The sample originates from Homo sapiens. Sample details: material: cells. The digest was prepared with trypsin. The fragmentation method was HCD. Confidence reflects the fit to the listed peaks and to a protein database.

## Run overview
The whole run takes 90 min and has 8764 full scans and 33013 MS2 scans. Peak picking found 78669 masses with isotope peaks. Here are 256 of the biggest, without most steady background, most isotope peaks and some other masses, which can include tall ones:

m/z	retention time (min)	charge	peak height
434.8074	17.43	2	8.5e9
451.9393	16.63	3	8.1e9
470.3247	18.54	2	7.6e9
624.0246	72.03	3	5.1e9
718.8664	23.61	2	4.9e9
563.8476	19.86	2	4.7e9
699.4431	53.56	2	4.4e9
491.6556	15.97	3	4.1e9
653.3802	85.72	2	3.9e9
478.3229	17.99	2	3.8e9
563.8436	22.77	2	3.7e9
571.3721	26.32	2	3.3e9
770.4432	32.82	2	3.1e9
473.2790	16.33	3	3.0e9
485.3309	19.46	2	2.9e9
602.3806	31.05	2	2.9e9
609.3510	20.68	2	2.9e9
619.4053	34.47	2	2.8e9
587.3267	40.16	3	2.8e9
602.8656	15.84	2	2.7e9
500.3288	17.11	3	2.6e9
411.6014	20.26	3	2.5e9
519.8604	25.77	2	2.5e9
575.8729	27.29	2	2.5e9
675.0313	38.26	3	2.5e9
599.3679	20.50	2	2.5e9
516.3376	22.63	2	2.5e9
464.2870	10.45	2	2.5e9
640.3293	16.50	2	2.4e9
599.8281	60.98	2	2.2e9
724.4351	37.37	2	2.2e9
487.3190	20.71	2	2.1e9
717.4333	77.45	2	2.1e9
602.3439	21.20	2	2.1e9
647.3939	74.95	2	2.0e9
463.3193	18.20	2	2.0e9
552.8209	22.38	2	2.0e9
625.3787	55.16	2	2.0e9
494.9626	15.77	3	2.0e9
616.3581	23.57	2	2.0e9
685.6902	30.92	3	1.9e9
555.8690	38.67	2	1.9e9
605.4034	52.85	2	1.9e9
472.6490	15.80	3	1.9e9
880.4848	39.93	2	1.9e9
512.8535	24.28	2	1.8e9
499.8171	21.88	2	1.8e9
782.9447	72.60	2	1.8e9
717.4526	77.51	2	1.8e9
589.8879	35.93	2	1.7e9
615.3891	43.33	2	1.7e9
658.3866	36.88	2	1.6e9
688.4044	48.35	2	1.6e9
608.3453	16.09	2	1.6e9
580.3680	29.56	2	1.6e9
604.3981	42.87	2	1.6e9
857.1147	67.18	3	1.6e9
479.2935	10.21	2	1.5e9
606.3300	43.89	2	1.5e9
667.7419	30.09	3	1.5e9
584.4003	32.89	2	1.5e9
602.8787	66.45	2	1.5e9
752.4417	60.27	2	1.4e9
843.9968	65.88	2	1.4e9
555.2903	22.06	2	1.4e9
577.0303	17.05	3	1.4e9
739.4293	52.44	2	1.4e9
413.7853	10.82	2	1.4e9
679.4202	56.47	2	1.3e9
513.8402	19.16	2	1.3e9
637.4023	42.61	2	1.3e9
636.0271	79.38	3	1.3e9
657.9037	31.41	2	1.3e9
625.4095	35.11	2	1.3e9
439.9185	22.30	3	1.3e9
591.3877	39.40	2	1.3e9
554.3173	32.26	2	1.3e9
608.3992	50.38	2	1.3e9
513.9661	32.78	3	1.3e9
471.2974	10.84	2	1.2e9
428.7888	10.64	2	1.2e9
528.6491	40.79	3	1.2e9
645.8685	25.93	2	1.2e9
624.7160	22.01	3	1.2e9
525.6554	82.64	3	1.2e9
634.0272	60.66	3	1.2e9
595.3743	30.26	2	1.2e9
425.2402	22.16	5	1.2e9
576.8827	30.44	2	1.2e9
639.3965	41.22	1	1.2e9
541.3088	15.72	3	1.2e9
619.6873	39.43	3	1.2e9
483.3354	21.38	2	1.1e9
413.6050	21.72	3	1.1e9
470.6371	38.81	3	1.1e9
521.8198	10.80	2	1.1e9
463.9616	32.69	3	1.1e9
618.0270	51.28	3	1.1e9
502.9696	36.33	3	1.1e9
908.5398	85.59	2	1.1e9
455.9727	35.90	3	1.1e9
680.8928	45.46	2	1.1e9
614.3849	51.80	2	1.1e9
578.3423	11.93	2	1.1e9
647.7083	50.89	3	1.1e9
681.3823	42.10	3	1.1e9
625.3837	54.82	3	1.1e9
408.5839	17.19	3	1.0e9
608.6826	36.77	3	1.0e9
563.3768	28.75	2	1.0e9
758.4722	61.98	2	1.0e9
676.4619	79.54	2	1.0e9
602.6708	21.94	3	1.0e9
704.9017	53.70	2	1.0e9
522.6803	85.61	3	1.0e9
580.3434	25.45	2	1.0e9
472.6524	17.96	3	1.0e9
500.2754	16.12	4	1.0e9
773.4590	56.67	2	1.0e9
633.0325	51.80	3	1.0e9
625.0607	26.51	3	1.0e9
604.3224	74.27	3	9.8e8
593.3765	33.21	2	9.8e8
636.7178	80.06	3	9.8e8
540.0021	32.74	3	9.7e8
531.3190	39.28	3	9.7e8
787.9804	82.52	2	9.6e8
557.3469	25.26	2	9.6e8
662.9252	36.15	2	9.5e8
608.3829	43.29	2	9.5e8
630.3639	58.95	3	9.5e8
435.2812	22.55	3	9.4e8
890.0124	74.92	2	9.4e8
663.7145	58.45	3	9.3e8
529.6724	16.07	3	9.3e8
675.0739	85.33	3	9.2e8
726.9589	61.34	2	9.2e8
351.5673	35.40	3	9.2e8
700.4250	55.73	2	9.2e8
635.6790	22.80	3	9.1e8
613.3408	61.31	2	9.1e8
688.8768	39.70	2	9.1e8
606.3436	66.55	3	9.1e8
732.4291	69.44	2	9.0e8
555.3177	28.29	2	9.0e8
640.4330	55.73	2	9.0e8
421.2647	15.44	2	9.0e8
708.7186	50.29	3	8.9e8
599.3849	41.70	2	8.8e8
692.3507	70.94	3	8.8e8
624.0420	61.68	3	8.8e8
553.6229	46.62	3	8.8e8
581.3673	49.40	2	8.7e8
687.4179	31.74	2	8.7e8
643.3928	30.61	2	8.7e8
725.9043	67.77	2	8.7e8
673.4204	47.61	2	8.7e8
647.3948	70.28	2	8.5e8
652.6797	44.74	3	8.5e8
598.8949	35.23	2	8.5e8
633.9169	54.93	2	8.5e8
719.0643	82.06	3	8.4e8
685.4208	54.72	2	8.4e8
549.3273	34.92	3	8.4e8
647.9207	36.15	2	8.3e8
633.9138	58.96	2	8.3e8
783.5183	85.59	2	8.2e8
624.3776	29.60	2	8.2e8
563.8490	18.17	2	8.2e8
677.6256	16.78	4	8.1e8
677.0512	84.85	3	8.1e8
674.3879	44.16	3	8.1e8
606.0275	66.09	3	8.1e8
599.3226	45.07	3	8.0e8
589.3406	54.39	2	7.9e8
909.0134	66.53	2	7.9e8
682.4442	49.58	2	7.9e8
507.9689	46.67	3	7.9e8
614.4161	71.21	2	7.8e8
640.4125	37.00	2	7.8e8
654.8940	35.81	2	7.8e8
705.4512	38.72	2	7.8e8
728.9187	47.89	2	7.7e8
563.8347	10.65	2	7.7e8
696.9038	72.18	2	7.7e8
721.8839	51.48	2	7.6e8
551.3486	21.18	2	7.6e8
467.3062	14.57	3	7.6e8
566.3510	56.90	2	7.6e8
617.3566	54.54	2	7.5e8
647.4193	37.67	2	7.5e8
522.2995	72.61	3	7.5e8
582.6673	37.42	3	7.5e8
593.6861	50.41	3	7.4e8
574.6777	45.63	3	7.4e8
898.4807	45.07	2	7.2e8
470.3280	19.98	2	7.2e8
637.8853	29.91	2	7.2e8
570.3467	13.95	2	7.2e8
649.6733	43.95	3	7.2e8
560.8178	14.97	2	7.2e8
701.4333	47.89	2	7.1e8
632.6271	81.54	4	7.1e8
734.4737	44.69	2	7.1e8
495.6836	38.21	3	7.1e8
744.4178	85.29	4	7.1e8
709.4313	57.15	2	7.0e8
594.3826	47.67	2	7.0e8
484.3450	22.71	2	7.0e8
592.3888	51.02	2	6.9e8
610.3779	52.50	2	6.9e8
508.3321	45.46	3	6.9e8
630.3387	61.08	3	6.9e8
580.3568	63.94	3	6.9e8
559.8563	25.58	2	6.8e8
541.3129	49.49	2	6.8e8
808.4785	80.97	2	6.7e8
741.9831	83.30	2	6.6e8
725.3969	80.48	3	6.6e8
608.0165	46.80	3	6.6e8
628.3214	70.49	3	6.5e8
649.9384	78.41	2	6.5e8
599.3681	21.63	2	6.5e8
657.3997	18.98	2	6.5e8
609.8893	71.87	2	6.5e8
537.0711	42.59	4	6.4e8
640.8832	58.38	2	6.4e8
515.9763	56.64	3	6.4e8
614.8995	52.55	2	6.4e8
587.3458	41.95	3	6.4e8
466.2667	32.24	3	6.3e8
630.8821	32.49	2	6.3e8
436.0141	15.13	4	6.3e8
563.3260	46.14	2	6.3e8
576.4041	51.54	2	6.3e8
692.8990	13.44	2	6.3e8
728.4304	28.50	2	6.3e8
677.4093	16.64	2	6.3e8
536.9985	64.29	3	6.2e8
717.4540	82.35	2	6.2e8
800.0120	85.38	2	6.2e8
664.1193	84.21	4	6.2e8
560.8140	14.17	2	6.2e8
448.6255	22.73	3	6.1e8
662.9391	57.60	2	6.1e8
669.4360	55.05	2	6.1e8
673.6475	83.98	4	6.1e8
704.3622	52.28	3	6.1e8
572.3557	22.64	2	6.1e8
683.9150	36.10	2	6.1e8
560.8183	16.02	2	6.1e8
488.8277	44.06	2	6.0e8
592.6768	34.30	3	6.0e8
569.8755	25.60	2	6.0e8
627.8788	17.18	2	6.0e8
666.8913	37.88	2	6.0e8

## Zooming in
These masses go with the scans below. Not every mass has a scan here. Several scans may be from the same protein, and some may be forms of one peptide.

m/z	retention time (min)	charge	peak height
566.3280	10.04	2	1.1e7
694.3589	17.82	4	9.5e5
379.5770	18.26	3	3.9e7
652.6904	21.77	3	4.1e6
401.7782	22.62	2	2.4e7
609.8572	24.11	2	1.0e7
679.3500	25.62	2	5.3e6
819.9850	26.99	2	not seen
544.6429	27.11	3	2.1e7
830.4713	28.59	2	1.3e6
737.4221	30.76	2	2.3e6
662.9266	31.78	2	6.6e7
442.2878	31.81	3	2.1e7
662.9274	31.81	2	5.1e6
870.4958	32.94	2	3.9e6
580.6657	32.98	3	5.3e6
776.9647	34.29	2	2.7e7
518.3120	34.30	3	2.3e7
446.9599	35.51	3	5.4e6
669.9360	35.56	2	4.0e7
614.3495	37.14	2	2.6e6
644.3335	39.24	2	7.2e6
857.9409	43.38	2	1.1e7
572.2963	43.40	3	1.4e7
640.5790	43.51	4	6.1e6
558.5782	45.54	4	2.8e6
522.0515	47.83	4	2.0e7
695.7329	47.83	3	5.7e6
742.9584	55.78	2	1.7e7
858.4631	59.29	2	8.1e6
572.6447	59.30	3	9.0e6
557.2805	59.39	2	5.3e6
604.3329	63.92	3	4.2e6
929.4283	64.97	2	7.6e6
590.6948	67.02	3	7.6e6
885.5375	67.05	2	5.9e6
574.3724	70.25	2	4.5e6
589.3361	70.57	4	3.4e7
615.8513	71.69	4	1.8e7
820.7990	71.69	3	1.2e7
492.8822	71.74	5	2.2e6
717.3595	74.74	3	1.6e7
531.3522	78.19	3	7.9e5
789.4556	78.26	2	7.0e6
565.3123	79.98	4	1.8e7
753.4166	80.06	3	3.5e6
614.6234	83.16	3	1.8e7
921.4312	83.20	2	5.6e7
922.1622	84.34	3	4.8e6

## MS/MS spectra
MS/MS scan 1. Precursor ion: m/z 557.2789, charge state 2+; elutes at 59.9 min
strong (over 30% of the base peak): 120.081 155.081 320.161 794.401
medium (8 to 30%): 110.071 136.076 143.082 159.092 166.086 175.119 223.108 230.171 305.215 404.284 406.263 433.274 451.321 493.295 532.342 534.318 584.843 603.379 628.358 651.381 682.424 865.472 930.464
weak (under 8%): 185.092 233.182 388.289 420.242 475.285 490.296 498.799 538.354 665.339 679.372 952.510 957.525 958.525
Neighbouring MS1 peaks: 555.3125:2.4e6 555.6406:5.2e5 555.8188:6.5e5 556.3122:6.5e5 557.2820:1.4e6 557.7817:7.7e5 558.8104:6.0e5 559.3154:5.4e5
Ranking:
1. [TMTpro]-TSWDPGF | 99%
Protein: Translation initiation factor IF-2, mitochondrial (MTIF2, P46199)
Fragment assignments: 120.08 (immonium F), 155.08 (int. PG), 159.09 (immonium W), 166.09 (y1), 223.11 (y2), 305.22 (cleaved tag), 320.16 (y3), 406.26 (b1), 475.29 (b2-H2O), 493.30 (b2), 651.38 (a3), 679.37 (b3), 794.40 (b4), 930.46 (b6-H2O)

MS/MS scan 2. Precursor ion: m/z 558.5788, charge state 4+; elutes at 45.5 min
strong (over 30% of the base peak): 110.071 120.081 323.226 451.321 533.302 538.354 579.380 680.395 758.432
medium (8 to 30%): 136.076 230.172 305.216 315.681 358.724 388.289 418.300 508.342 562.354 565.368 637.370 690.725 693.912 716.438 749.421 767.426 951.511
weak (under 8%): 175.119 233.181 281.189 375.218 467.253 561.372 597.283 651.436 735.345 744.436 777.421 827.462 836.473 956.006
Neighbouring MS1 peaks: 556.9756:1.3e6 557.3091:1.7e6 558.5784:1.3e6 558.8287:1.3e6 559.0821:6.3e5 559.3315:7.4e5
Ranking: no peptide assigned

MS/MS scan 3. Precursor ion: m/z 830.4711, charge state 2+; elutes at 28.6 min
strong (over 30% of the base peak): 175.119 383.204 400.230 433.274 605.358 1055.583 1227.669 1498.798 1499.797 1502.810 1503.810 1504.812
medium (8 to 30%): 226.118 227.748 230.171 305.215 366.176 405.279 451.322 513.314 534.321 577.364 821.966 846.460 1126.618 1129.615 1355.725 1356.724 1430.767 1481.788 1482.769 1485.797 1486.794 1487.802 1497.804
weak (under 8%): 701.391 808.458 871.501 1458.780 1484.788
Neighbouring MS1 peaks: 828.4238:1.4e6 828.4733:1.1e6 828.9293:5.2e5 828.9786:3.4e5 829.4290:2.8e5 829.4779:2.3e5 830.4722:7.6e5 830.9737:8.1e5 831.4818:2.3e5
Ranking:
1. [TMTpro]-QTAPSGLSTLPQR | 99%
Protein: Aurora kinase B (AURKB, Q96GD4)
Fragment assignments: 175.12 (y1), 226.12 (int. PQ), 305.22 (cleaved tag), 383.20 (y3-NH3), 400.23 (y3), 405.28 (a1), 433.27 (b1), 513.31 (y4), 534.32 (b2), 577.36 (a3), 605.36 (b3), 701.39 (y6), 821.97 (precursor-NH3++), 846.46 (b6), 871.50 (y8), 1055.58 (y10), 1126.62 (y11), 1129.62 (b9-H2O), 1227.67 (y12)

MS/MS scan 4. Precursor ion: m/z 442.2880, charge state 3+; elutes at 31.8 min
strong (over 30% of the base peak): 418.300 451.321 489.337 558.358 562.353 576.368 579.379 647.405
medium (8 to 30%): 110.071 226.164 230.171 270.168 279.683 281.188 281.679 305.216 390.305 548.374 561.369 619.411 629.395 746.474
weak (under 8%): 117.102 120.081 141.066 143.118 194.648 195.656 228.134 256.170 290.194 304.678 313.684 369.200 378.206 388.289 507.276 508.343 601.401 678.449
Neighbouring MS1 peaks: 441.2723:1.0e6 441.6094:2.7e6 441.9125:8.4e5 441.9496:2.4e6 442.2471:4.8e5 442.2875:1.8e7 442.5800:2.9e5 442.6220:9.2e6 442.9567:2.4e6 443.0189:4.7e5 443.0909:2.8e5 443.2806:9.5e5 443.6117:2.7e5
Ranking:
1. [TMTpro]-IASAVQK[TMTpro] | 85%
2. [TMTpro]-LASAVQK[TMTpro] | 10%
Protein: Laminin subunit gamma-1 (LAMC1, P11047) (or a close relative)
Fragment assignments, assuming the first: 226.16 (y1++), 228.13 (int. VQ), 281.68 (y2-NH3++), 290.19 (y2++), 305.22 (cleaved tag), 390.31 (a1), 418.30 (b1), 451.32 (y1), 489.34 (b2), 548.37 (a3), 558.36 (b3-H2O), 561.37 (y2-H2O), 562.35 (y2-NH3), 576.37 (b3), 579.38 (y2), 619.41 (a4), 629.40 (b4-H2O), 647.41 (b4), 678.45 (y3), 746.47 (b5)

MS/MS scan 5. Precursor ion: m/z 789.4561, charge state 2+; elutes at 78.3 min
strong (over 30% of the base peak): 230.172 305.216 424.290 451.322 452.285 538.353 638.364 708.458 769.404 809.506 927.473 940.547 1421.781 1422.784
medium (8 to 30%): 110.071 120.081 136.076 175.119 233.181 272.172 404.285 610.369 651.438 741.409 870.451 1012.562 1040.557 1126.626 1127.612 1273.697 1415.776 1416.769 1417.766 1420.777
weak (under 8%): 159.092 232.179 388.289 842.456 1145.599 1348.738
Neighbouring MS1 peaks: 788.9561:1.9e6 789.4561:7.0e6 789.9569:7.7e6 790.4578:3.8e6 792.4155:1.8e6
Ranking:
1. [TMTpro]-FWMTGLSK[TMTpro] | 99%
Protein: Folliculin (FLCN, Q8NFG4)
Fragment assignments: 120.08 (immonium F), 159.09 (immonium W), 305.22 (cleaved tag), 424.29 (a1), 451.32 (y1), 452.29 (b1), 538.35 (y2), 610.37 (a2), 638.36 (b2), 651.44 (y3), 708.46 (y4), 741.41 (a3), 769.40 (b3), 809.51 (y5), 842.46 (a4), 870.45 (b4), 927.47 (b5), 940.55 (y6), 1012.56 (a6), 1040.56 (b6), 1126.63 (y7)

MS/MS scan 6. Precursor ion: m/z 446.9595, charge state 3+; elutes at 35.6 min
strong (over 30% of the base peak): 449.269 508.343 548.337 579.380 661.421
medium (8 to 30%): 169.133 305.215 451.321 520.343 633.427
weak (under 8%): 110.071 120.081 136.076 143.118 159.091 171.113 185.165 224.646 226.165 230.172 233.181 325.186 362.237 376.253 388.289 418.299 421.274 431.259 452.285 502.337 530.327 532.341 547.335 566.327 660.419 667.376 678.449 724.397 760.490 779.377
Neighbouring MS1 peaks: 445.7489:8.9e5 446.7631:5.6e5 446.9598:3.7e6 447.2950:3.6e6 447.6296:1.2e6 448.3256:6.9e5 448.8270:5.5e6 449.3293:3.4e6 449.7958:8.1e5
Ranking:
1. [TMTpro]-GSVLVAGK[TMTpro] | 99%
Protein: Translation initiation factor IF-2, mitochondrial (MTIF2, P46199)
Fragment assignments: 143.12 (int. VA-CO), 171.11 (int. VA), 226.17 (y1++), 305.22 (cleaved tag), 362.24 (b1), 421.27 (a2), 431.26 (b2-H2O), 449.27 (b2), 451.32 (y1), 508.34 (y2), 520.34 (a3), 530.33 (b3-H2O), 548.34 (b3), 579.38 (y3), 633.43 (a4), 661.42 (b4), 678.45 (y4), 760.49 (b5)

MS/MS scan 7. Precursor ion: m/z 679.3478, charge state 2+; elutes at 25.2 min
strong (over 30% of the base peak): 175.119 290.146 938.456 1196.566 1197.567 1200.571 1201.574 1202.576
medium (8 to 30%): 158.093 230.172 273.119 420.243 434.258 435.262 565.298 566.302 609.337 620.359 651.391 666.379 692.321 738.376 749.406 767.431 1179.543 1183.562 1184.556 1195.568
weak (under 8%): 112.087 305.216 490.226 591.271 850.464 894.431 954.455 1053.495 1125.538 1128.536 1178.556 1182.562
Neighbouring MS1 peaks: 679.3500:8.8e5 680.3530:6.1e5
Ranking:
1. [TMTpro]-DFVTTAEDR | 99%
Protein: Phospholipase A-2-activating protein (PLAA, Q9Y263)
Fragment assignments: 112.09 (immonium R-NH3), 158.09 (y1-NH3), 175.12 (y1), 273.12 (y2-NH3), 290.15 (y2), 305.22 (cleaved tag), 420.24 (b1), 490.23 (y4), 591.27 (y5), 666.38 (b3), 692.32 (y6), 767.43 (b4), 850.46 (b5-H2O), 938.46 (y8)
Probable second peptide in the scan: [TMTpro]-VTDEVATYR (2+, m/z 679.37): 609.34 (y5), 620.36 (b3), 738.38 (y6), 954.46 (y8)

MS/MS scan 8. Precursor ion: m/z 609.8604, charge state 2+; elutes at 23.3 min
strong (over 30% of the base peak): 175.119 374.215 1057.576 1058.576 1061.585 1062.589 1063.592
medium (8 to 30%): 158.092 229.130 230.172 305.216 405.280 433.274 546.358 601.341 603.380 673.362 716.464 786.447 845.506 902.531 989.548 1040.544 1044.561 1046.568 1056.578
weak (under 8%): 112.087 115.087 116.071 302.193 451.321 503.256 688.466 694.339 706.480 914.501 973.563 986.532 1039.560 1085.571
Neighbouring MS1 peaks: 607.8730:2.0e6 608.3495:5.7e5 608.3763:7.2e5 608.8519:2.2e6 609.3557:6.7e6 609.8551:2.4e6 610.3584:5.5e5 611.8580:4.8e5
Ranking:
1. [TMTpro]-QLGLEGAAR | 99%
Protein: S1 RNA-binding domain-containing protein 1 (SRBD1, Q8N5C6)
Fragment assignments: 112.09 (immonium R-NH3), 158.09 (y1-NH3), 175.12 (y1), 229.13 (y2-NH3), 305.22 (cleaved tag), 374.22 (y4), 405.28 (a1), 433.27 (b1), 503.26 (y5), 546.36 (b2), 601.34 (precursor-NH3++), 603.38 (b3), 673.36 (y7), 688.47 (a4), 716.46 (b4), 786.45 (y8), 845.51 (b5), 902.53 (b6), 973.56 (b7)

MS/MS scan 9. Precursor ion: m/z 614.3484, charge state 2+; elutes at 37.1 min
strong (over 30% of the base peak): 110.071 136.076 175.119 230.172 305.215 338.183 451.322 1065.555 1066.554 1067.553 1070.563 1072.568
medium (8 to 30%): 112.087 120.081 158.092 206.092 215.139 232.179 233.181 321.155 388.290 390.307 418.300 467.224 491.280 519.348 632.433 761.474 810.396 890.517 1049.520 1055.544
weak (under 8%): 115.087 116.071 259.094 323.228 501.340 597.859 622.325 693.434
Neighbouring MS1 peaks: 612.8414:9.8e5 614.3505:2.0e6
Ranking:
1. [TMTpro]-ITLEEYR | 99%
Protein: Calcineurin B homologous protein 3 (TESC, Q96BS2)
Fragment assignments: 112.09 (immonium R-NH3), 136.08 (immonium Y), 158.09 (y1-NH3), 175.12 (y1), 305.22 (cleaved tag), 321.16 (y2-NH3), 338.18 (y2), 390.31 (a1), 418.30 (b1), 467.22 (y3), 501.34 (b2-H2O), 519.35 (b2), 632.43 (b3), 761.47 (b4), 810.40 (y6), 890.52 (b5)

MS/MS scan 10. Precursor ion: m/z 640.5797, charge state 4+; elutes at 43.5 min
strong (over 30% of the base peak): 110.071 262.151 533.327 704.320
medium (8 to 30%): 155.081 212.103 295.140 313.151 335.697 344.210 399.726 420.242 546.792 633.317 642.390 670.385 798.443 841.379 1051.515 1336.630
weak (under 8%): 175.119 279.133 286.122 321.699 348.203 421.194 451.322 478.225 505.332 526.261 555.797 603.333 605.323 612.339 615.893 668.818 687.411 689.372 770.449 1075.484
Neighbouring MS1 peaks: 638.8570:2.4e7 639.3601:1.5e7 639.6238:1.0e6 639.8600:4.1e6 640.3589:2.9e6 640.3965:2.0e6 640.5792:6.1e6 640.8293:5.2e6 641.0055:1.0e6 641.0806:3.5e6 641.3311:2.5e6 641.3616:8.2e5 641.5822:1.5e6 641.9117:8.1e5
Ranking:
1. [TMTpro]-DLHQPNTIPGMPLHPETDSR | 99%
Protein: Mitogen-activated protein kinase kinase kinase 20 (MAP3K20, Q9NYL2)
Fragment assignments: 110.07 (immonium H), 155.08 (int. PG), 175.12 (y1), 212.10 (int. PN), 262.15 (y2), 286.12 (int. PGM), 295.14 (int. PNT-H2O), 313.15 (int. PNT), 335.70 (b3++), 348.20 (int. PLH), 399.73 (b4++), 420.24 (b1), 421.19 (y7++), 478.23 (y4), 505.33 (a2), 526.26 (y9++), 533.33 (b2), 546.79 (b7-H2O++), 555.80 (b7++), 603.33 (b8-H2O++), 612.34 (b8++), 633.32 (int. PGMPLH), 642.39 (a3), 668.82 (y12++), 670.39 (b3), 689.37 (b10++), 704.32 (y6), 770.45 (a4), 798.44 (b4), 841.38 (y7), 1051.52 (y9), 1336.63 (y12)

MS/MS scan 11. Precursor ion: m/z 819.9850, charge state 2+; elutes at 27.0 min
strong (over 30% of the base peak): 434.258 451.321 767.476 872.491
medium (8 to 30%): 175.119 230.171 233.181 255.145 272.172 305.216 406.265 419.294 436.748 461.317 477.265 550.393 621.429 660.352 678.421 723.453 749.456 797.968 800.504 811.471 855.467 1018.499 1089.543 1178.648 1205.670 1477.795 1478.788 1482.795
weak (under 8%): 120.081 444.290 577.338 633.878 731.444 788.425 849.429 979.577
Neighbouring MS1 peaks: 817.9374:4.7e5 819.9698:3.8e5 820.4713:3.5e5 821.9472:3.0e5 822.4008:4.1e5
Ranking:
1. [TMTpro]-RPQADPALLTPR | 90%
Protein: Translation initiation factor IF-2, mitochondrial (MTIF2, P46199)
Fragment assignments: 175.12 (y1), 255.15 (y2-NH3), 272.17 (y2), 305.22 (cleaved tag), 461.32 (b1), 577.34 (b8++), 633.88 (b9++), 767.48 (y7), 811.47 (precursor-NH3++), 855.47 (b5-NH3), 872.49 (b5), 1178.65 (y11)
Probable second peptide in the scan: [TMTpro]-EPESAAEAVK[TMTpro] (2+, m/z 819.97): 451.32 (y1), 621.43 (y3), 660.35 (b3), 979.58 (y7), 1018.50 (b7), 1089.54 (b8), 1205.67 (y9)

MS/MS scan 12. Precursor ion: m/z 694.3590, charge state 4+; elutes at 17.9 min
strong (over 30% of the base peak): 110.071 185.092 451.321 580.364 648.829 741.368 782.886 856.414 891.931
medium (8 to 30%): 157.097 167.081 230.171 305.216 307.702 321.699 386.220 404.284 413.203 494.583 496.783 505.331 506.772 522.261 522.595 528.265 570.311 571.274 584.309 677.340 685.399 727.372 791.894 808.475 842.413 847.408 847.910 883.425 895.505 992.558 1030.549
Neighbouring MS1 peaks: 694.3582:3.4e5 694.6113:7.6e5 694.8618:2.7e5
Ranking:
1. [TMTpro]-VTHETSAHEGQTEAPSIDEK[TMTpro] | 99%
Protein: Ubiquitin carboxyl-terminal hydrolase isozyme L3 (UCHL3, P15374)
Fragment assignments: 110.07 (immonium H), 157.10 (int. PS-CO), 167.08 (int. PS-H2O), 185.09 (int. PS), 305.22 (cleaved tag), 321.70 (b3++), 386.22 (b4++), 404.28 (b1), 413.20 (int. PSID), 451.32 (y1), 494.58 (b11+++), 496.78 (y6++), 505.33 (b2), 506.77 (b7-H2O++), 528.27 (b12+++), 571.27 (b13+++), 580.36 (y2), 584.31 (b8++), 648.83 (b9++), 677.34 (b10++), 741.37 (b11++), 782.89 (b12-H2O++), 791.89 (b12++), 808.48 (y4), 847.41 (b13-H2O++), 847.91 (b13-NH3++), 856.41 (b13++), 883.43 (b14-NH3++), 891.93 (b14++), 895.51 (y5), 992.56 (y6), 1030.55 (b7)

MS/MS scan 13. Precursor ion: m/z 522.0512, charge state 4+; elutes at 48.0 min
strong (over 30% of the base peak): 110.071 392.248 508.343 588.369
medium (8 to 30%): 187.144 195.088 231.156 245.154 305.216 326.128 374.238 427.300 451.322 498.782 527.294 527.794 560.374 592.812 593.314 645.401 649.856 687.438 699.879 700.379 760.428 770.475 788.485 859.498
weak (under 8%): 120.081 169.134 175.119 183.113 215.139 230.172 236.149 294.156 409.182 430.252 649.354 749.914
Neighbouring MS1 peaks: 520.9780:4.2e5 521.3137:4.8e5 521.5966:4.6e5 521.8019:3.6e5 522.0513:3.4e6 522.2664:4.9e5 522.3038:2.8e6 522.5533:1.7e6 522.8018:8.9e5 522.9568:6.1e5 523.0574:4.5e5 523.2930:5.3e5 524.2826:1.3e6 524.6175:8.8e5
Ranking:
1. [TMTpro]-SPVVTIMGHVDHGK[TMTpro] | 99%
Protein: Translation initiation factor IF-2, mitochondrial (MTIF2, P46199)
Fragment assignments: 110.07 (immonium H), 187.14 (int. TI-CO), 195.09 (int. GH), 215.14 (int. TI), 294.16 (int. GHV), 305.22 (cleaved tag), 326.13 (int. MGH), 392.25 (b1), 409.18 (int. GHVD), 430.25 (y5++), 451.32 (y1), 498.78 (y6++), 508.34 (y2), 527.29 (y7++), 527.79 (y7++ 13C), 560.37 (a3), 588.37 (b3), 592.81 (y8++), 593.31 (y8++ 13C), 645.40 (y3), 649.35 (y9++), 687.44 (b4), 699.88 (y10++), 760.43 (y4), 770.48 (b5-H2O), 788.49 (b5), 859.50 (y5)

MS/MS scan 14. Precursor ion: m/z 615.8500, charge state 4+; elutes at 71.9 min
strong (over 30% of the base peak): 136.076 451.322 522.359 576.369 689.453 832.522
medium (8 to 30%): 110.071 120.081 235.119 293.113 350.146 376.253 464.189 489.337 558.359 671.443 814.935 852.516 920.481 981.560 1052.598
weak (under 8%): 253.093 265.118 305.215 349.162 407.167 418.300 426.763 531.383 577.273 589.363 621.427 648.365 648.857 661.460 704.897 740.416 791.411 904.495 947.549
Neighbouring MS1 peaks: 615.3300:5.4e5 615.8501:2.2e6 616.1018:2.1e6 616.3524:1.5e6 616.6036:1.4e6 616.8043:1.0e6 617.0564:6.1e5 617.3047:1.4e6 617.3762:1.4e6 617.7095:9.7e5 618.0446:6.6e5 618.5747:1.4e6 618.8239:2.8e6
Ranking:
1. [TMTpro]-ALSIYEALGGPHDPNVAK[TMTpro] | 99%
Protein: Kinesin light chain 3 (KLC3, Q6P597)
Fragment assignments: 110.07 (immonium H), 136.08 (immonium Y), 235.12 (int. PH), 253.09 (int. HD), 265.12 (int. YE-CO), 293.11 (int. YE), 305.22 (cleaved tag), 349.16 (int. GGPH), 350.15 (int. PHD), 376.25 (b1), 407.17 (int. GPHD), 451.32 (y1), 464.19 (int. HDPN), 489.34 (b2), 522.36 (y2), 558.36 (b3-H2O), 576.37 (b3), 621.43 (y3), 661.46 (a4), 671.44 (b4-H2O), 689.45 (b4), 704.90 (y11++), 740.42 (y12++), 814.94 (b13++), 832.52 (y5), 852.52 (b5), 920.48 (b15++), 947.55 (y6), 981.56 (b6), 1052.60 (b7)

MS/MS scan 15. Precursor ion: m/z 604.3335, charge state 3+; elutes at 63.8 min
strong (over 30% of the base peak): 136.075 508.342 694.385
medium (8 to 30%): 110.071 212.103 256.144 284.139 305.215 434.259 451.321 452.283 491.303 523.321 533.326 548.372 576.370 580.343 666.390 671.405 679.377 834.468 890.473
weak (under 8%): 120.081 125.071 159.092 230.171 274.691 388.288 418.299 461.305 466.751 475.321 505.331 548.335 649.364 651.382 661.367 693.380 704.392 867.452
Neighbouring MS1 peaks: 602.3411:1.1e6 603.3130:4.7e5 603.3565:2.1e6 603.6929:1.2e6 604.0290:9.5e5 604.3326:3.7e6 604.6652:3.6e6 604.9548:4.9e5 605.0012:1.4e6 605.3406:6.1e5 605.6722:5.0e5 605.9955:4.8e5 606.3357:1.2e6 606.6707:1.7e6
Ranking:
1. [TMTpro]-FAGNPWYYGK[TMTpro] | 99%
Protein: SH2/SH3 adapter protein NCK1 (NCK1, P16333)
Fragment assignments: 120.08 (immonium F), 136.08 (immonium Y), 159.09 (immonium W), 212.10 (int. NP), 256.14 (int. PW-CO), 284.14 (int. PW), 305.22 (cleaved tag), 451.32 (y1), 452.28 (b1), 508.34 (y2), 523.32 (b2), 580.34 (b3), 666.39 (a4), 671.41 (y3), 694.39 (b4), 834.47 (y4)

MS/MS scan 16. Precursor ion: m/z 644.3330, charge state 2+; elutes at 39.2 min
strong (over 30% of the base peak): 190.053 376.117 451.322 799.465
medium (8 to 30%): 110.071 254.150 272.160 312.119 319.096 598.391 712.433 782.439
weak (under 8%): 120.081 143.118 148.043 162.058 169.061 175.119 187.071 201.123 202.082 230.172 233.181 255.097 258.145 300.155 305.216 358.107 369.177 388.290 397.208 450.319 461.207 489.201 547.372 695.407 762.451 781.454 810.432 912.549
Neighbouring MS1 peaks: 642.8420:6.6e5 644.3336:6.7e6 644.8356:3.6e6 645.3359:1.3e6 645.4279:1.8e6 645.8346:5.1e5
Ranking:
1. [Acetyl]-M[Oxidation]EGISNFK[TMTpro] | 99%
Protein: Lymphokine-activated killer T-cell-originated protein kinase (PBK, Q96KB5)
Fragment assignments: 120.08 (immonium F), 162.06 (a1), 169.06 (int. EG-H2O), 187.07 (int. EG), 190.05 (b1), 201.12 (int. IS), 202.08 (int. SN), 255.10 (b2-CH4SO), 258.15 (int. GIS), 300.16 (int. EGI), 305.22 (cleaved tag), 312.12 (b3-CH4SO), 319.10 (b2), 358.11 (b3-H2O), 376.12 (b3), 451.32 (y1), 461.21 (a4), 489.20 (b4), 598.39 (y2), 695.41 (y3-NH3), 712.43 (y3), 781.45 (y4-H2O), 782.44 (y4-NH3), 799.47 (y4), 912.55 (y5)

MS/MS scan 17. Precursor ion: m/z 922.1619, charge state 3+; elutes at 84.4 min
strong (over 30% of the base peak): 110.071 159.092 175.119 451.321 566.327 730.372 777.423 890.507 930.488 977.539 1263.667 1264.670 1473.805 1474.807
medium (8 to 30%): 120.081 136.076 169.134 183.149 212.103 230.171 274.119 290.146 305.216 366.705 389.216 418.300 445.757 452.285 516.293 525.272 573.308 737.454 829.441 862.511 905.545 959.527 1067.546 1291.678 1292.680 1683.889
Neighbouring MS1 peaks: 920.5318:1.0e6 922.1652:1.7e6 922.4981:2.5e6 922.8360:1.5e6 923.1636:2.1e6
Ranking:
1. [TMTpro]-FNPNISWQPIPVHTVPITEDR | 99%
Protein: Lysosomal acid phosphatase (ACP2, P11117)
Fragment assignments: 110.07 (immonium H), 120.08 (immonium F), 159.09 (immonium W), 175.12 (y1), 212.10 (int. NP), 274.12 (int. SW), 290.15 (y2), 305.22 (cleaved tag), 452.29 (b1), 525.27 (y9-H2O++), 566.33 (b2), 730.37 (y6), 777.42 (b4), 829.44 (y7), 862.51 (a5), 890.51 (b5), 930.49 (y8), 959.53 (b6-H2O), 977.54 (b6), 1067.55 (y9), 1263.67 (y11), 1264.67 (y11 13C), 1291.68 (b8), 1292.68 (b8 13C), 1473.81 (y13), 1474.81 (y13 13C)

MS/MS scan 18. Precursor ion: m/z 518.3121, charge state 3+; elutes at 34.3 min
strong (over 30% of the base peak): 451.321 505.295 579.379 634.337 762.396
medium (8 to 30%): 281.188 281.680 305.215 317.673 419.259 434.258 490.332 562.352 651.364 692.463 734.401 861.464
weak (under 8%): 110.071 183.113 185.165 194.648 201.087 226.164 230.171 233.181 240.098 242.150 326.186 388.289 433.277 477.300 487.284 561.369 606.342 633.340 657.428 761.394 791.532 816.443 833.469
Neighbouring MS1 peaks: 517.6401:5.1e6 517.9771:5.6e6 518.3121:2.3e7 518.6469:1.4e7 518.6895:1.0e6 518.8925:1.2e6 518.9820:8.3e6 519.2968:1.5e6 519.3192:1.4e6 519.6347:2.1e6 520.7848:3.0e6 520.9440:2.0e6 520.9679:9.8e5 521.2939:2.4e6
Ranking:
1. [TMTpro]-EAEQVLQK[TMTpro] | 99%
Protein: Non-structural maintenance of chromosomes element 1 homolog (NSMCE1, Q8WV22)
Fragment assignments: 201.09 (int. AE), 226.16 (y1++), 242.15 (int. LQ), 281.68 (y2-NH3++), 305.22 (cleaved tag), 434.26 (b1), 451.32 (y1), 477.30 (a2), 487.28 (b2-H2O), 505.30 (b2), 561.37 (y2-H2O), 562.35 (y2-NH3), 579.38 (y2), 606.34 (a3), 634.34 (b3), 692.46 (y3), 734.40 (a4), 762.40 (b4), 791.53 (y4), 833.47 (a5), 861.46 (b5)

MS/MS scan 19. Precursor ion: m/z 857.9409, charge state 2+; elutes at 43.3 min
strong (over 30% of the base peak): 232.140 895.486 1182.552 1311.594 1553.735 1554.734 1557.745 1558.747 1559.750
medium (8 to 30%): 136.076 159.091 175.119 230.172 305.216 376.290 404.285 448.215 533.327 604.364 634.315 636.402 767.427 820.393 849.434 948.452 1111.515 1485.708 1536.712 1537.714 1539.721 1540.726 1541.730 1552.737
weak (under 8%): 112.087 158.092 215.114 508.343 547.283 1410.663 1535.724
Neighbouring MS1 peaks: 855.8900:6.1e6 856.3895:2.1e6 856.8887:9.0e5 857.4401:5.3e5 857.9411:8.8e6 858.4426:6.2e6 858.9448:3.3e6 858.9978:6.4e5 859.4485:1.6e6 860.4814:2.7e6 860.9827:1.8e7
Ranking:
1. [TMTpro]-VEAYQWSVSEGR | 99%
Protein: Phospholipase A-2-activating protein (PLAA, Q9Y263)
Fragment assignments: 112.09 (immonium R-NH3), 136.08 (immonium Y), 158.09 (y1-NH3), 159.09 (immonium W), 175.12 (y1), 215.11 (y2-NH3), 232.14 (y2), 305.22 (cleaved tag), 376.29 (a1), 404.29 (b1), 448.22 (y4), 533.33 (b2), 547.28 (y5), 604.36 (b3), 634.32 (y6), 767.43 (b4), 820.39 (y7), 895.49 (b5), 948.45 (y8), 1111.52 (y9), 1182.55 (y10), 1311.59 (y11)

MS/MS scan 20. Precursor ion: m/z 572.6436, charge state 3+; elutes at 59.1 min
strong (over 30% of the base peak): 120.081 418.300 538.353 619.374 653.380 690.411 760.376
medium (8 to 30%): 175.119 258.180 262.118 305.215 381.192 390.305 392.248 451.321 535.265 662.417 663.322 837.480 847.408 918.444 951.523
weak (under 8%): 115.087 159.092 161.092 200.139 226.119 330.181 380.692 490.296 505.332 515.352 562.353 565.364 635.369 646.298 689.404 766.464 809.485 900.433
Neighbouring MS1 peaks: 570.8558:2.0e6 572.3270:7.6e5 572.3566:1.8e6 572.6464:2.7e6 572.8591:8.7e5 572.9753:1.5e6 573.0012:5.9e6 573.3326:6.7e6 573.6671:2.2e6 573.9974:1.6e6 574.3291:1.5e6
Ranking:
1. [TMTpro]-LPPWASPQTMQR | 90%
Protein: Lysosomal acid phosphatase (ACP2, P11117)
Fragment assignments: 159.09 (immonium W), 175.12 (y1), 305.22 (cleaved tag), 380.69 (y6++), 381.19 (int. PPW), 390.31 (a1), 418.30 (b1), 515.35 (b2), 535.27 (y4), 646.30 (y5-NH3), 663.32 (y5), 760.38 (y6), 847.41 (y7), 900.43 (y8-H2O), 918.44 (y8)

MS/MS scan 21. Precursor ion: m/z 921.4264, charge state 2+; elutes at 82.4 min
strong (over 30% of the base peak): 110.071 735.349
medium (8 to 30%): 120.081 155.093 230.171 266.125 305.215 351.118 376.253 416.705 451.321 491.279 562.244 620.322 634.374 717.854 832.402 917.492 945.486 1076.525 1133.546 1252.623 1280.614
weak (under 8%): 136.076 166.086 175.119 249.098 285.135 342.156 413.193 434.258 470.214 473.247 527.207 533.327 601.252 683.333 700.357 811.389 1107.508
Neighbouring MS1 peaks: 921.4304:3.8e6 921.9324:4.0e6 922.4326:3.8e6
Ranking:
1. [TMTpro]-ADEDPIMGFHQMF | 99%
Protein: Nuclear transport factor 2 (NUTF2, P61970)
Fragment assignments: 110.07 (immonium H), 120.08 (immonium F), 166.09 (y1), 266.13 (int. HQ), 285.14 (int. FH), 305.22 (cleaved tag), 342.16 (int. GFH), 376.25 (b1), 413.19 (int. FHQ), 470.21 (int. GFHQ), 491.28 (b2), 562.24 (y4), 620.32 (b3), 683.33 (int. PIMGFH), 735.35 (b4), 832.40 (b5), 917.49 (a6), 945.49 (b6), 1076.53 (b7), 1107.51 (y9), 1133.55 (b8), 1252.62 (a9), 1280.61 (b9)

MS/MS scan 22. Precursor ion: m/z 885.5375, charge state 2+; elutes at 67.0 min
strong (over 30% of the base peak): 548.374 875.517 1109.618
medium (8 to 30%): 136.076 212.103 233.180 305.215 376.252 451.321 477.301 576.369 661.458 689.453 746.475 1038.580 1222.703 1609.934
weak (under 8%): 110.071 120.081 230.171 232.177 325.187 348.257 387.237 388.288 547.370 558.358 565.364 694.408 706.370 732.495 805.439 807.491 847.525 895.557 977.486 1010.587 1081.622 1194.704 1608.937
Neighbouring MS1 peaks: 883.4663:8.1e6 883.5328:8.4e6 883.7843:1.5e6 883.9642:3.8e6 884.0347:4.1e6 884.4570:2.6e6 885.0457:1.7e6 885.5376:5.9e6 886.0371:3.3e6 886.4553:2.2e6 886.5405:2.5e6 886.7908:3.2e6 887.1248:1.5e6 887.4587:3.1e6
Ranking:
1. [TMTpro]-ATVLGEYALPK[TMTpro] | 99%
Protein: 1,25-dihydroxyvitamin D(3) 24-hydroxylase, mitochondrial (CYP24A1, Q07973)
Fragment assignments: 136.08 (immonium Y), 305.22 (cleaved tag), 348.26 (a1), 376.25 (b1), 451.32 (y1), 477.30 (b2), 548.37 (y2), 558.36 (b3-H2O), 576.37 (b3), 661.46 (y3), 689.45 (b4), 732.50 (y4), 746.48 (b5), 847.53 (a6), 875.52 (b6), 895.56 (y5), 1010.59 (a7), 1038.58 (b7), 1081.62 (y7), 1109.62 (b8), 1194.70 (y8), 1222.70 (b9)

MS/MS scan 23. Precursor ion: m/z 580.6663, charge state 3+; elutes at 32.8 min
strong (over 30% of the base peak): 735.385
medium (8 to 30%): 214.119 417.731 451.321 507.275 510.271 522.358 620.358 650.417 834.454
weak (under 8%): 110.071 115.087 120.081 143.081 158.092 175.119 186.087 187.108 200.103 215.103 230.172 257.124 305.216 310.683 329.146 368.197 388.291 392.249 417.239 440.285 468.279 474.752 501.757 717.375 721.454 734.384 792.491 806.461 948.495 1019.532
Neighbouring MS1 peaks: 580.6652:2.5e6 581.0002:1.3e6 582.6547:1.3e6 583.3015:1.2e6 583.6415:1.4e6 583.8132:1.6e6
Ranking:
1. [TMTpro]-SDIDVNAAAGAK[TMTpro] | 99%
Protein: CLIP-associating protein 2 (CLASP2, O75122)
Fragment assignments: 115.09 (int. AA-CO), 143.08 (int. AA), 158.09 (int. NA-CO), 186.09 (int. NA), 187.11 (int. DV-CO), 200.10 (int. AAG), 214.12 (int. VN), 215.10 (int. DV), 257.12 (int. NAA), 305.22 (cleaved tag), 329.15 (int. DVN), 392.25 (b1), 451.32 (y1), 507.28 (b2), 522.36 (y2), 620.36 (b3), 650.42 (y4), 717.38 (b4-H2O), 721.45 (y5), 735.39 (b4), 792.49 (y6), 806.46 (a5), 834.45 (b5), 948.50 (b6), 1019.53 (b7)

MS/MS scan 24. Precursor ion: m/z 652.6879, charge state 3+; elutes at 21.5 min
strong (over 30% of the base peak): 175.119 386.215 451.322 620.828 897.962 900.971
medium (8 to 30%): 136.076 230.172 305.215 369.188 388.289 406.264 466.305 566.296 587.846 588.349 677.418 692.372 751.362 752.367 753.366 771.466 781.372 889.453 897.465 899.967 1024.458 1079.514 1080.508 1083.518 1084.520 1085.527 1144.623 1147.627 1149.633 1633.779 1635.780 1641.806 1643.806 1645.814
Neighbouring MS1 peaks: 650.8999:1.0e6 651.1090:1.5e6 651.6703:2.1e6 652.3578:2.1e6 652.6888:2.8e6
Ranking:
1. [TMTpro]-TMEDQDLK[TMTpro]PNR picked at isotope +1 | 90%
Protein: General transcription factor IIH subunit 2-like protein (GTF2H2C, Q6P1K8) (or a close relative)
Fragment assignments: 175.12 (y1), 305.22 (cleaved tag), 369.19 (y3-NH3), 386.22 (y3), 406.26 (b1), 466.31 (y5++), 587.85 (y7++), 588.35 (y7++ 13C), 781.37 (b4), 1024.46 (b6)

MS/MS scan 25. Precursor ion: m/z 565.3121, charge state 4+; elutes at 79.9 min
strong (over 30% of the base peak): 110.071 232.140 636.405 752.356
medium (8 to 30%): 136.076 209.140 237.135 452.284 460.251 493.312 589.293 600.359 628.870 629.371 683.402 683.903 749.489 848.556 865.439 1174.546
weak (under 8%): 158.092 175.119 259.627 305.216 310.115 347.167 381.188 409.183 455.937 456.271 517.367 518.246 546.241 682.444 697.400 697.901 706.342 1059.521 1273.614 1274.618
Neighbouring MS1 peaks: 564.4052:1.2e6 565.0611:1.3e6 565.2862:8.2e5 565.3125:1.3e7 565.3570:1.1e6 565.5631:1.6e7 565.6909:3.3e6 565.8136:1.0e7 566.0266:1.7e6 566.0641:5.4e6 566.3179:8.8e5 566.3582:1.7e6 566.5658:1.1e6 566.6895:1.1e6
Ranking:
1. [TMTpro]-FIALVHVDGHLYELDGR | 99%
Protein: Ubiquitin carboxyl-terminal hydrolase isozyme L3 (UCHL3, P15374)
Fragment assignments: 110.07 (immonium H), 136.08 (immonium Y), 158.09 (y1-NH3), 175.12 (y1), 209.14 (int. VH-CO), 232.14 (y2), 237.14 (int. VH), 305.22 (cleaved tag), 310.12 (int. DGH), 347.17 (y3), 409.18 (int. HVDG), 452.28 (b1), 460.25 (y4), 493.31 (b6++), 589.29 (y5), 600.36 (b8++), 628.87 (b9++), 629.37 (b9++ 13C), 636.41 (b3), 697.40 (b10++), 697.90 (b10++ 13C), 749.49 (b4), 752.36 (y6), 848.56 (b5), 865.44 (y7), 1059.52 (y9), 1174.55 (y10), 1273.61 (y11), 1274.62 (y11 13C)

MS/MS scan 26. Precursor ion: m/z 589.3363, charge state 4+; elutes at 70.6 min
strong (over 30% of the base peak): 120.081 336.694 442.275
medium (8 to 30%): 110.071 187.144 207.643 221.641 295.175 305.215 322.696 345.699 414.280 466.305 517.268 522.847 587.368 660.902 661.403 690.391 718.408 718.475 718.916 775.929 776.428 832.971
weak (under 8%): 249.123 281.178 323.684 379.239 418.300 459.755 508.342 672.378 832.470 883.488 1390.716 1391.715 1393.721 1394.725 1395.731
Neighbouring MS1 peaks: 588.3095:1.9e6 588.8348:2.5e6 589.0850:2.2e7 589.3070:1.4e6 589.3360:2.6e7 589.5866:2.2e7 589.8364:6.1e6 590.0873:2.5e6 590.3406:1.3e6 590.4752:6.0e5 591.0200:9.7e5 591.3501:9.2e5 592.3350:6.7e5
Ranking:
1. [TMTpro]-HFTIDDFEIGRPLGK[TMTpro] picked at isotope +1 | 99%
Protein: Aurora kinase B (AURKB, Q96GD4)
Fragment assignments: 110.07 (immonium H), 120.08 (immonium F), 221.64 (b1++), 249.12 (int. FT), 295.18 (b2++), 305.22 (cleaved tag), 336.69 (b3-H2O++), 345.70 (b3++), 414.28 (a1), 442.28 (b1), 459.76 (b5++), 466.31 (y6++), 508.34 (y2), 517.27 (b6++), 522.85 (y7++), 587.37 (y8++), 660.90 (y9++), 661.40 (y9++ 13C), 672.38 (b3-H2O), 690.39 (b3), 718.41 (y10++), 718.48 (y4), 718.92 (y10++ 13C), 775.93 (y11++), 776.43 (y11++ 13C), 832.47 (y12++), 832.97 (y12++ 13C)

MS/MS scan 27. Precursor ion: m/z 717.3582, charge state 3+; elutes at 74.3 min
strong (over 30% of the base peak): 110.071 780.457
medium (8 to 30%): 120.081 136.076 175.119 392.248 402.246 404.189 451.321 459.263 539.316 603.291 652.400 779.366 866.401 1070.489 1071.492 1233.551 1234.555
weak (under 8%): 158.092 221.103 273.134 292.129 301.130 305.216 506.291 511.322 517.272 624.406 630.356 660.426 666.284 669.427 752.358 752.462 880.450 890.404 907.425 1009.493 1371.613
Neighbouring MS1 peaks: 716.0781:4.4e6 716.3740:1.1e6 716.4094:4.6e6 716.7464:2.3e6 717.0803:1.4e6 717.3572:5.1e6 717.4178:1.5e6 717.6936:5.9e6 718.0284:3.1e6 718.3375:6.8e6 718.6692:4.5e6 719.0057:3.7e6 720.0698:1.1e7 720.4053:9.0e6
Ranking:
1. [TMTpro]-SFIQHYYQLFDNDR | 99%
Protein: Nuclear transport factor 2 (NUTF2, P61970)
Fragment assignments: 110.07 (immonium H), 120.08 (immonium F), 136.08 (immonium Y), 158.09 (y1-NH3), 175.12 (y1), 273.13 (int. HY-CO), 292.13 (int. YQ), 301.13 (int. HY), 305.22 (cleaved tag), 392.25 (b1), 404.19 (y3), 459.26 (b5++), 511.32 (a2), 539.32 (b2), 624.41 (a3), 652.40 (b3), 666.28 (y5), 752.46 (a4), 779.37 (y6), 780.46 (b4), 890.40 (y7-NH3), 907.43 (y7), 1070.49 (y8), 1071.49 (y8 13C), 1233.55 (y9)

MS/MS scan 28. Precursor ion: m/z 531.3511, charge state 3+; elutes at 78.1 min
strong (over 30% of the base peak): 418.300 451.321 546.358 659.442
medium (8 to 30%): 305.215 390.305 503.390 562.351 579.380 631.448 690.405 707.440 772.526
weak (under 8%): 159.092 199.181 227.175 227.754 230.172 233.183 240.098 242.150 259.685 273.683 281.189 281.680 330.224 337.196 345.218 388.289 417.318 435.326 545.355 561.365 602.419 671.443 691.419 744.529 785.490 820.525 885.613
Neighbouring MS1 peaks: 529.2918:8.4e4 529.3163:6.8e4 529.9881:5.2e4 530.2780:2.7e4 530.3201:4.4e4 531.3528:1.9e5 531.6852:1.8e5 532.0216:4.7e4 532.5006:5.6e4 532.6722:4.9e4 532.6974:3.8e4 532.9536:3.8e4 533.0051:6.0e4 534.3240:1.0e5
Ranking:
1. [TMTpro]-LQLLLQQK[TMTpro] | 99%
Protein: Midnolin (MIDN, Q504T8)
Fragment assignments: 199.18 (int. LL-CO), 227.18 (int. LL), 242.15 (int. QL), 281.68 (y2-NH3++), 305.22 (cleaved tag), 390.31 (a1), 418.30 (b1), 451.32 (y1), 546.36 (b2), 561.37 (y2-H2O), 562.35 (y2-NH3), 579.38 (y2), 631.45 (a3), 659.44 (b3), 690.41 (y3-NH3), 707.44 (y3), 744.53 (a4), 772.53 (b4), 820.53 (y4), 885.61 (b5)

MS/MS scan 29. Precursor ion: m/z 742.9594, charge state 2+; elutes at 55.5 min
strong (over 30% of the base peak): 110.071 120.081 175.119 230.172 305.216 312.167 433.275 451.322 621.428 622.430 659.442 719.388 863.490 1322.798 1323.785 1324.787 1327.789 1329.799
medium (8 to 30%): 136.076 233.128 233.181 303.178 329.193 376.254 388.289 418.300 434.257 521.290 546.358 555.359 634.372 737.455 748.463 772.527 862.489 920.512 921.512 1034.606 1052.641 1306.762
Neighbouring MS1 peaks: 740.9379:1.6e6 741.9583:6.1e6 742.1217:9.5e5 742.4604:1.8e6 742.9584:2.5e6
Ranking:
1. [TMTpro]-QLLLTSPVPGR | 99%
Protein: S1 RNA-binding domain-containing protein 1 (SRBD1, Q8N5C6)
Fragment assignments: 175.12 (y1), 305.22 (cleaved tag), 312.17 (y3-NH3), 329.19 (y3), 433.28 (b1), 546.36 (b2), 659.44 (b3), 772.53 (b4), 1052.64 (y10)

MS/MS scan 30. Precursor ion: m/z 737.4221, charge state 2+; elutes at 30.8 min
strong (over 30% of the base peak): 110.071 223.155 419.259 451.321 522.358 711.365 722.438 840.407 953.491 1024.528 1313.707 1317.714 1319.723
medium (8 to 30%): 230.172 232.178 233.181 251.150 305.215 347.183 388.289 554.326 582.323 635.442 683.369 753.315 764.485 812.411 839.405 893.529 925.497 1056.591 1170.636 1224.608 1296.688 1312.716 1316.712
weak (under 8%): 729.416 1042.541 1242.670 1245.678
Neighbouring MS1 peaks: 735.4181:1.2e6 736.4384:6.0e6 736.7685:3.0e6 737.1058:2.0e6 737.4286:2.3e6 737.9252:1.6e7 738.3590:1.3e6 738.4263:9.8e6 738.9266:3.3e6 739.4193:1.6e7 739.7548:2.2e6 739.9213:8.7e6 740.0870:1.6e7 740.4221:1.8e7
Ranking:
1. [TMTpro]-EFEELAK[TMTpro] | 90%
Protein: G-protein coupled receptor-associated sorting protein 2 (GPRASP2, Q96D09)
Fragment assignments: 305.22 (cleaved tag), 451.32 (y1), 522.36 (y2), 635.44 (y3), 764.49 (y4), 839.41 (b4), 893.53 (y5)

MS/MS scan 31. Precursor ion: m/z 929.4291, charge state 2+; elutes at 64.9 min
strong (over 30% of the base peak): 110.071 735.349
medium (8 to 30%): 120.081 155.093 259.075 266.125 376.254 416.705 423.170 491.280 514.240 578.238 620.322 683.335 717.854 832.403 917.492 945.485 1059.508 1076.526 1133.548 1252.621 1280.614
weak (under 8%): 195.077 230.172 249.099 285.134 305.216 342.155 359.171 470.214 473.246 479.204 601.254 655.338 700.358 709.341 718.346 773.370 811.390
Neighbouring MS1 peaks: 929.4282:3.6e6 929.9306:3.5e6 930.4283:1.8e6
Compared with scan 21, the neutral mass is about 16.01 Da heavier. The peaks in common include scan 21's b2, b3, b4, b5, b6, b7, b8 and b9. Shifted by that mass: that scan's y4 to 578.24.
Ranking:
1. [TMTpro]-ADEDPIMGFHQM[Oxidation]F | 99%
Protein: Nuclear transport factor 2 (NUTF2, P61970)
Fragment assignments: 110.07 (immonium H), 120.08 (immonium F), 266.13 (int. HQ), 285.13 (int. FH), 305.22 (cleaved tag), 342.16 (int. GFH), 376.25 (b1), 423.17 (y3-H2O), 470.21 (int. GFHQ), 491.28 (b2), 514.24 (y4-CH4SO), 578.24 (y4), 620.32 (b3), 683.34 (int. PIMGFH), 709.34 (b10++), 735.35 (b4), 773.37 (b11++), 832.40 (b5), 917.49 (a6), 945.49 (b6), 1059.51 (y9-CH4SO), 1076.53 (b7), 1133.55 (b8), 1252.62 (a9), 1280.61 (b9)

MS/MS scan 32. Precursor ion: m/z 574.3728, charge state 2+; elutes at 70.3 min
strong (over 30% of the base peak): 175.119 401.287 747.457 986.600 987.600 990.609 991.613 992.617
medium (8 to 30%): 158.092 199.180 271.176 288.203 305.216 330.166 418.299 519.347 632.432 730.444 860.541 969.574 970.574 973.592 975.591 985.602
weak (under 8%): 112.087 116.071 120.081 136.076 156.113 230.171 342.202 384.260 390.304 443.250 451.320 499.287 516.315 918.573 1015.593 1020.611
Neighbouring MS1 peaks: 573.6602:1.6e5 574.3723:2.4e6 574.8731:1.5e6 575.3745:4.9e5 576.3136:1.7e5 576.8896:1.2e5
Ranking:
1. [TMTpro]-ITLDLIR | 99%
Protein: S1 RNA-binding domain-containing protein 1 (SRBD1, Q8N5C6)
Fragment assignments: 112.09 (immonium R-NH3), 158.09 (y1-NH3), 175.12 (y1), 271.18 (y2-NH3), 288.20 (y2), 305.22 (cleaved tag), 330.17 (int. TLD), 342.20 (int. LDL), 384.26 (y3-NH3), 390.30 (a1), 401.29 (y3), 418.30 (b1), 443.25 (int. TLDL), 499.29 (y4-NH3), 516.32 (y4), 519.35 (b2), 632.43 (b3), 730.44 (y6), 747.46 (b4), 860.54 (b5)

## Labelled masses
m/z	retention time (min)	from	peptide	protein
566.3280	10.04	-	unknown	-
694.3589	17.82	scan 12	[TMTpro]-VTHETSAHEGQTEAPSIDEK[TMTpro]	UCHL3
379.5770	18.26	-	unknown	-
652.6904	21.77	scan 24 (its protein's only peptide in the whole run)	[TMTpro]-TMEDQDLK[TMTpro]PNR picked at isotope +1	GTF2H2C (or a close relative) (rests on one peptide)
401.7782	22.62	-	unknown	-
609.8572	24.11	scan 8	[TMTpro]-QLGLEGAAR	SRBD1
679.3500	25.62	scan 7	[TMTpro]-DFVTTAEDR	PLAA
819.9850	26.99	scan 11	[TMTpro]-RPQADPALLTPR	MTIF2
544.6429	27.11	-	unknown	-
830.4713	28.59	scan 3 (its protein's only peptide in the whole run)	[TMTpro]-QTAPSGLSTLPQR	AURKB (rests on one peptide)
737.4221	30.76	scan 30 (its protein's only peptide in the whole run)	[TMTpro]-EFEELAK[TMTpro]	GPRASP2 (rests on one peptide)
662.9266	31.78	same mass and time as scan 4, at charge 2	[TMTpro]-IASAVQK[TMTpro]	LAMC1 (or a close relative)
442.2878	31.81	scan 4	[TMTpro]-IASAVQK[TMTpro]	LAMC1 (or a close relative)
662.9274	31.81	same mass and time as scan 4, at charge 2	[TMTpro]-IASAVQK[TMTpro]	LAMC1 (or a close relative)
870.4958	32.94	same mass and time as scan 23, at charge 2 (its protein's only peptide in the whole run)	[TMTpro]-SDIDVNAAAGAK[TMTpro]	CLASP2 (rests on one peptide)
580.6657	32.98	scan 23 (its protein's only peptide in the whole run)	[TMTpro]-SDIDVNAAAGAK[TMTpro]	CLASP2 (rests on one peptide)
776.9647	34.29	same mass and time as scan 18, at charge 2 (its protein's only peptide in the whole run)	[TMTpro]-EAEQVLQK[TMTpro]	NSMCE1 (rests on one peptide)
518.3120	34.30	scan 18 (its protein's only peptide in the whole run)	[TMTpro]-EAEQVLQK[TMTpro]	NSMCE1 (rests on one peptide)
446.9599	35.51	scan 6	[TMTpro]-GSVLVAGK[TMTpro]	MTIF2
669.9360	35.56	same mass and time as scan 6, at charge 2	[TMTpro]-GSVLVAGK[TMTpro]	MTIF2
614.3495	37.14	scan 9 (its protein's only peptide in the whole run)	[TMTpro]-ITLEEYR	TESC (rests on one peptide)
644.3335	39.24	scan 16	[Acetyl]-M[Oxidation]EGISNFK[TMTpro]	PBK
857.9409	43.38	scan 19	[TMTpro]-VEAYQWSVSEGR	PLAA
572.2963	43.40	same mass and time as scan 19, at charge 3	[TMTpro]-VEAYQWSVSEGR	PLAA
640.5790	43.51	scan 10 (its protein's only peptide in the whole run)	[TMTpro]-DLHQPNTIPGMPLHPETDSR	MAP3K20 (rests on one peptide)
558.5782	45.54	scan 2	unknown	-
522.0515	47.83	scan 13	[TMTpro]-SPVVTIMGHVDHGK[TMTpro]	MTIF2
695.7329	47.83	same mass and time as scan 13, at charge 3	[TMTpro]-SPVVTIMGHVDHGK[TMTpro]	MTIF2
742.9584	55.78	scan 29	[TMTpro]-QLLLTSPVPGR	SRBD1
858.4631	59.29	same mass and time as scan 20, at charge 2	[TMTpro]-LPPWASPQTMQR	ACP2
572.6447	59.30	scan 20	[TMTpro]-LPPWASPQTMQR	ACP2
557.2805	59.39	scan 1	[TMTpro]-TSWDPGF	MTIF2
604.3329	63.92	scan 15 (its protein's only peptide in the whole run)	[TMTpro]-FAGNPWYYGK[TMTpro]	NCK1 (rests on one peptide)
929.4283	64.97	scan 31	[TMTpro]-ADEDPIMGFHQM[Oxidation]F	NUTF2
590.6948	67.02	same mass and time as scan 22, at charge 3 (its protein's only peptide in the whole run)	[TMTpro]-ATVLGEYALPK[TMTpro]	CYP24A1 (rests on one peptide)
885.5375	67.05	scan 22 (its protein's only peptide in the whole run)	[TMTpro]-ATVLGEYALPK[TMTpro]	CYP24A1 (rests on one peptide)
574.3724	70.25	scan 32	[TMTpro]-ITLDLIR	SRBD1
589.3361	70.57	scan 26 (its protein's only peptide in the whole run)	[TMTpro]-HFTIDDFEIGRPLGK[TMTpro] picked at isotope +1	AURKB (rests on one peptide)
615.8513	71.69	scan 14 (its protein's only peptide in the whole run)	[TMTpro]-ALSIYEALGGPHDPNVAK[TMTpro]	KLC3 (rests on one peptide)
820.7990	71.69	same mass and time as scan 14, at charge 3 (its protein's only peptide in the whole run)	[TMTpro]-ALSIYEALGGPHDPNVAK[TMTpro]	KLC3 (rests on one peptide)
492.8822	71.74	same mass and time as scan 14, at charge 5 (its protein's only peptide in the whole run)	[TMTpro]-ALSIYEALGGPHDPNVAK[TMTpro]	KLC3 (rests on one peptide)
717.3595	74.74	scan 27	[TMTpro]-SFIQHYYQLFDNDR	NUTF2
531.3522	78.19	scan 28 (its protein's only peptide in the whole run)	[TMTpro]-LQLLLQQK[TMTpro]	MIDN (rests on one peptide)
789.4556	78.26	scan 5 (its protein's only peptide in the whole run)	[TMTpro]-FWMTGLSK[TMTpro]	FLCN (rests on one peptide)
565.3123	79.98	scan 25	[TMTpro]-FIALVHVDGHLYELDGR	UCHL3
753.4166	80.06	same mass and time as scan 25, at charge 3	[TMTpro]-FIALVHVDGHLYELDGR	UCHL3
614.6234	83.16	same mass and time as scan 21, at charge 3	[TMTpro]-ADEDPIMGFHQMF	NUTF2
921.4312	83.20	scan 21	[TMTpro]-ADEDPIMGFHQMF	NUTF2
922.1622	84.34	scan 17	[TMTpro]-FNPNISWQPIPVHTVPITEDR	ACP2

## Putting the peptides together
- Scans 1, 6, 11 and 13: 4 peptides of Translation initiation factor IF-2, mitochondrial (MTIF2, P46199). These scans cover residues 168-193, 384-391 and 721-727 of its 727 residues.
- Scans 3 and 26: 2 peptides of Aurora kinase B (AURKB, Q96GD4). These scans cover residues 15-27 and 71-85 of its 344 residues.
- Scans 7 and 19: 2 peptides of Phospholipase A-2-activating protein (PLAA, Q9Y263). These scans cover residues 245-253 and 362-373 of its 795 residues.
- Scans 8, 29 and 32: 3 peptides of S1 RNA-binding domain-containing protein 1 (SRBD1, Q8N5C6). These scans cover residues 329-337, 527-537 and 987-993 of its 995 residues.
- Scans 12 and 25: 2 peptides of Ubiquitin carboxyl-terminal hydrolase isozyme L3 (UCHL3, P15374). These scans cover residues 146-165 and 170-186 of its 230 residues.
- Scans 17 and 20: 2 peptides of Lysosomal acid phosphatase (ACP2, P11117). These scans cover residues 130-150 and 220-231 of its 423 residues.
- Scans 21, 27 and 31: 2 peptides of Nuclear transport factor 2 (NUTF2, P61970). These scans cover residues 13-26 and 91-103 of its 127 residues.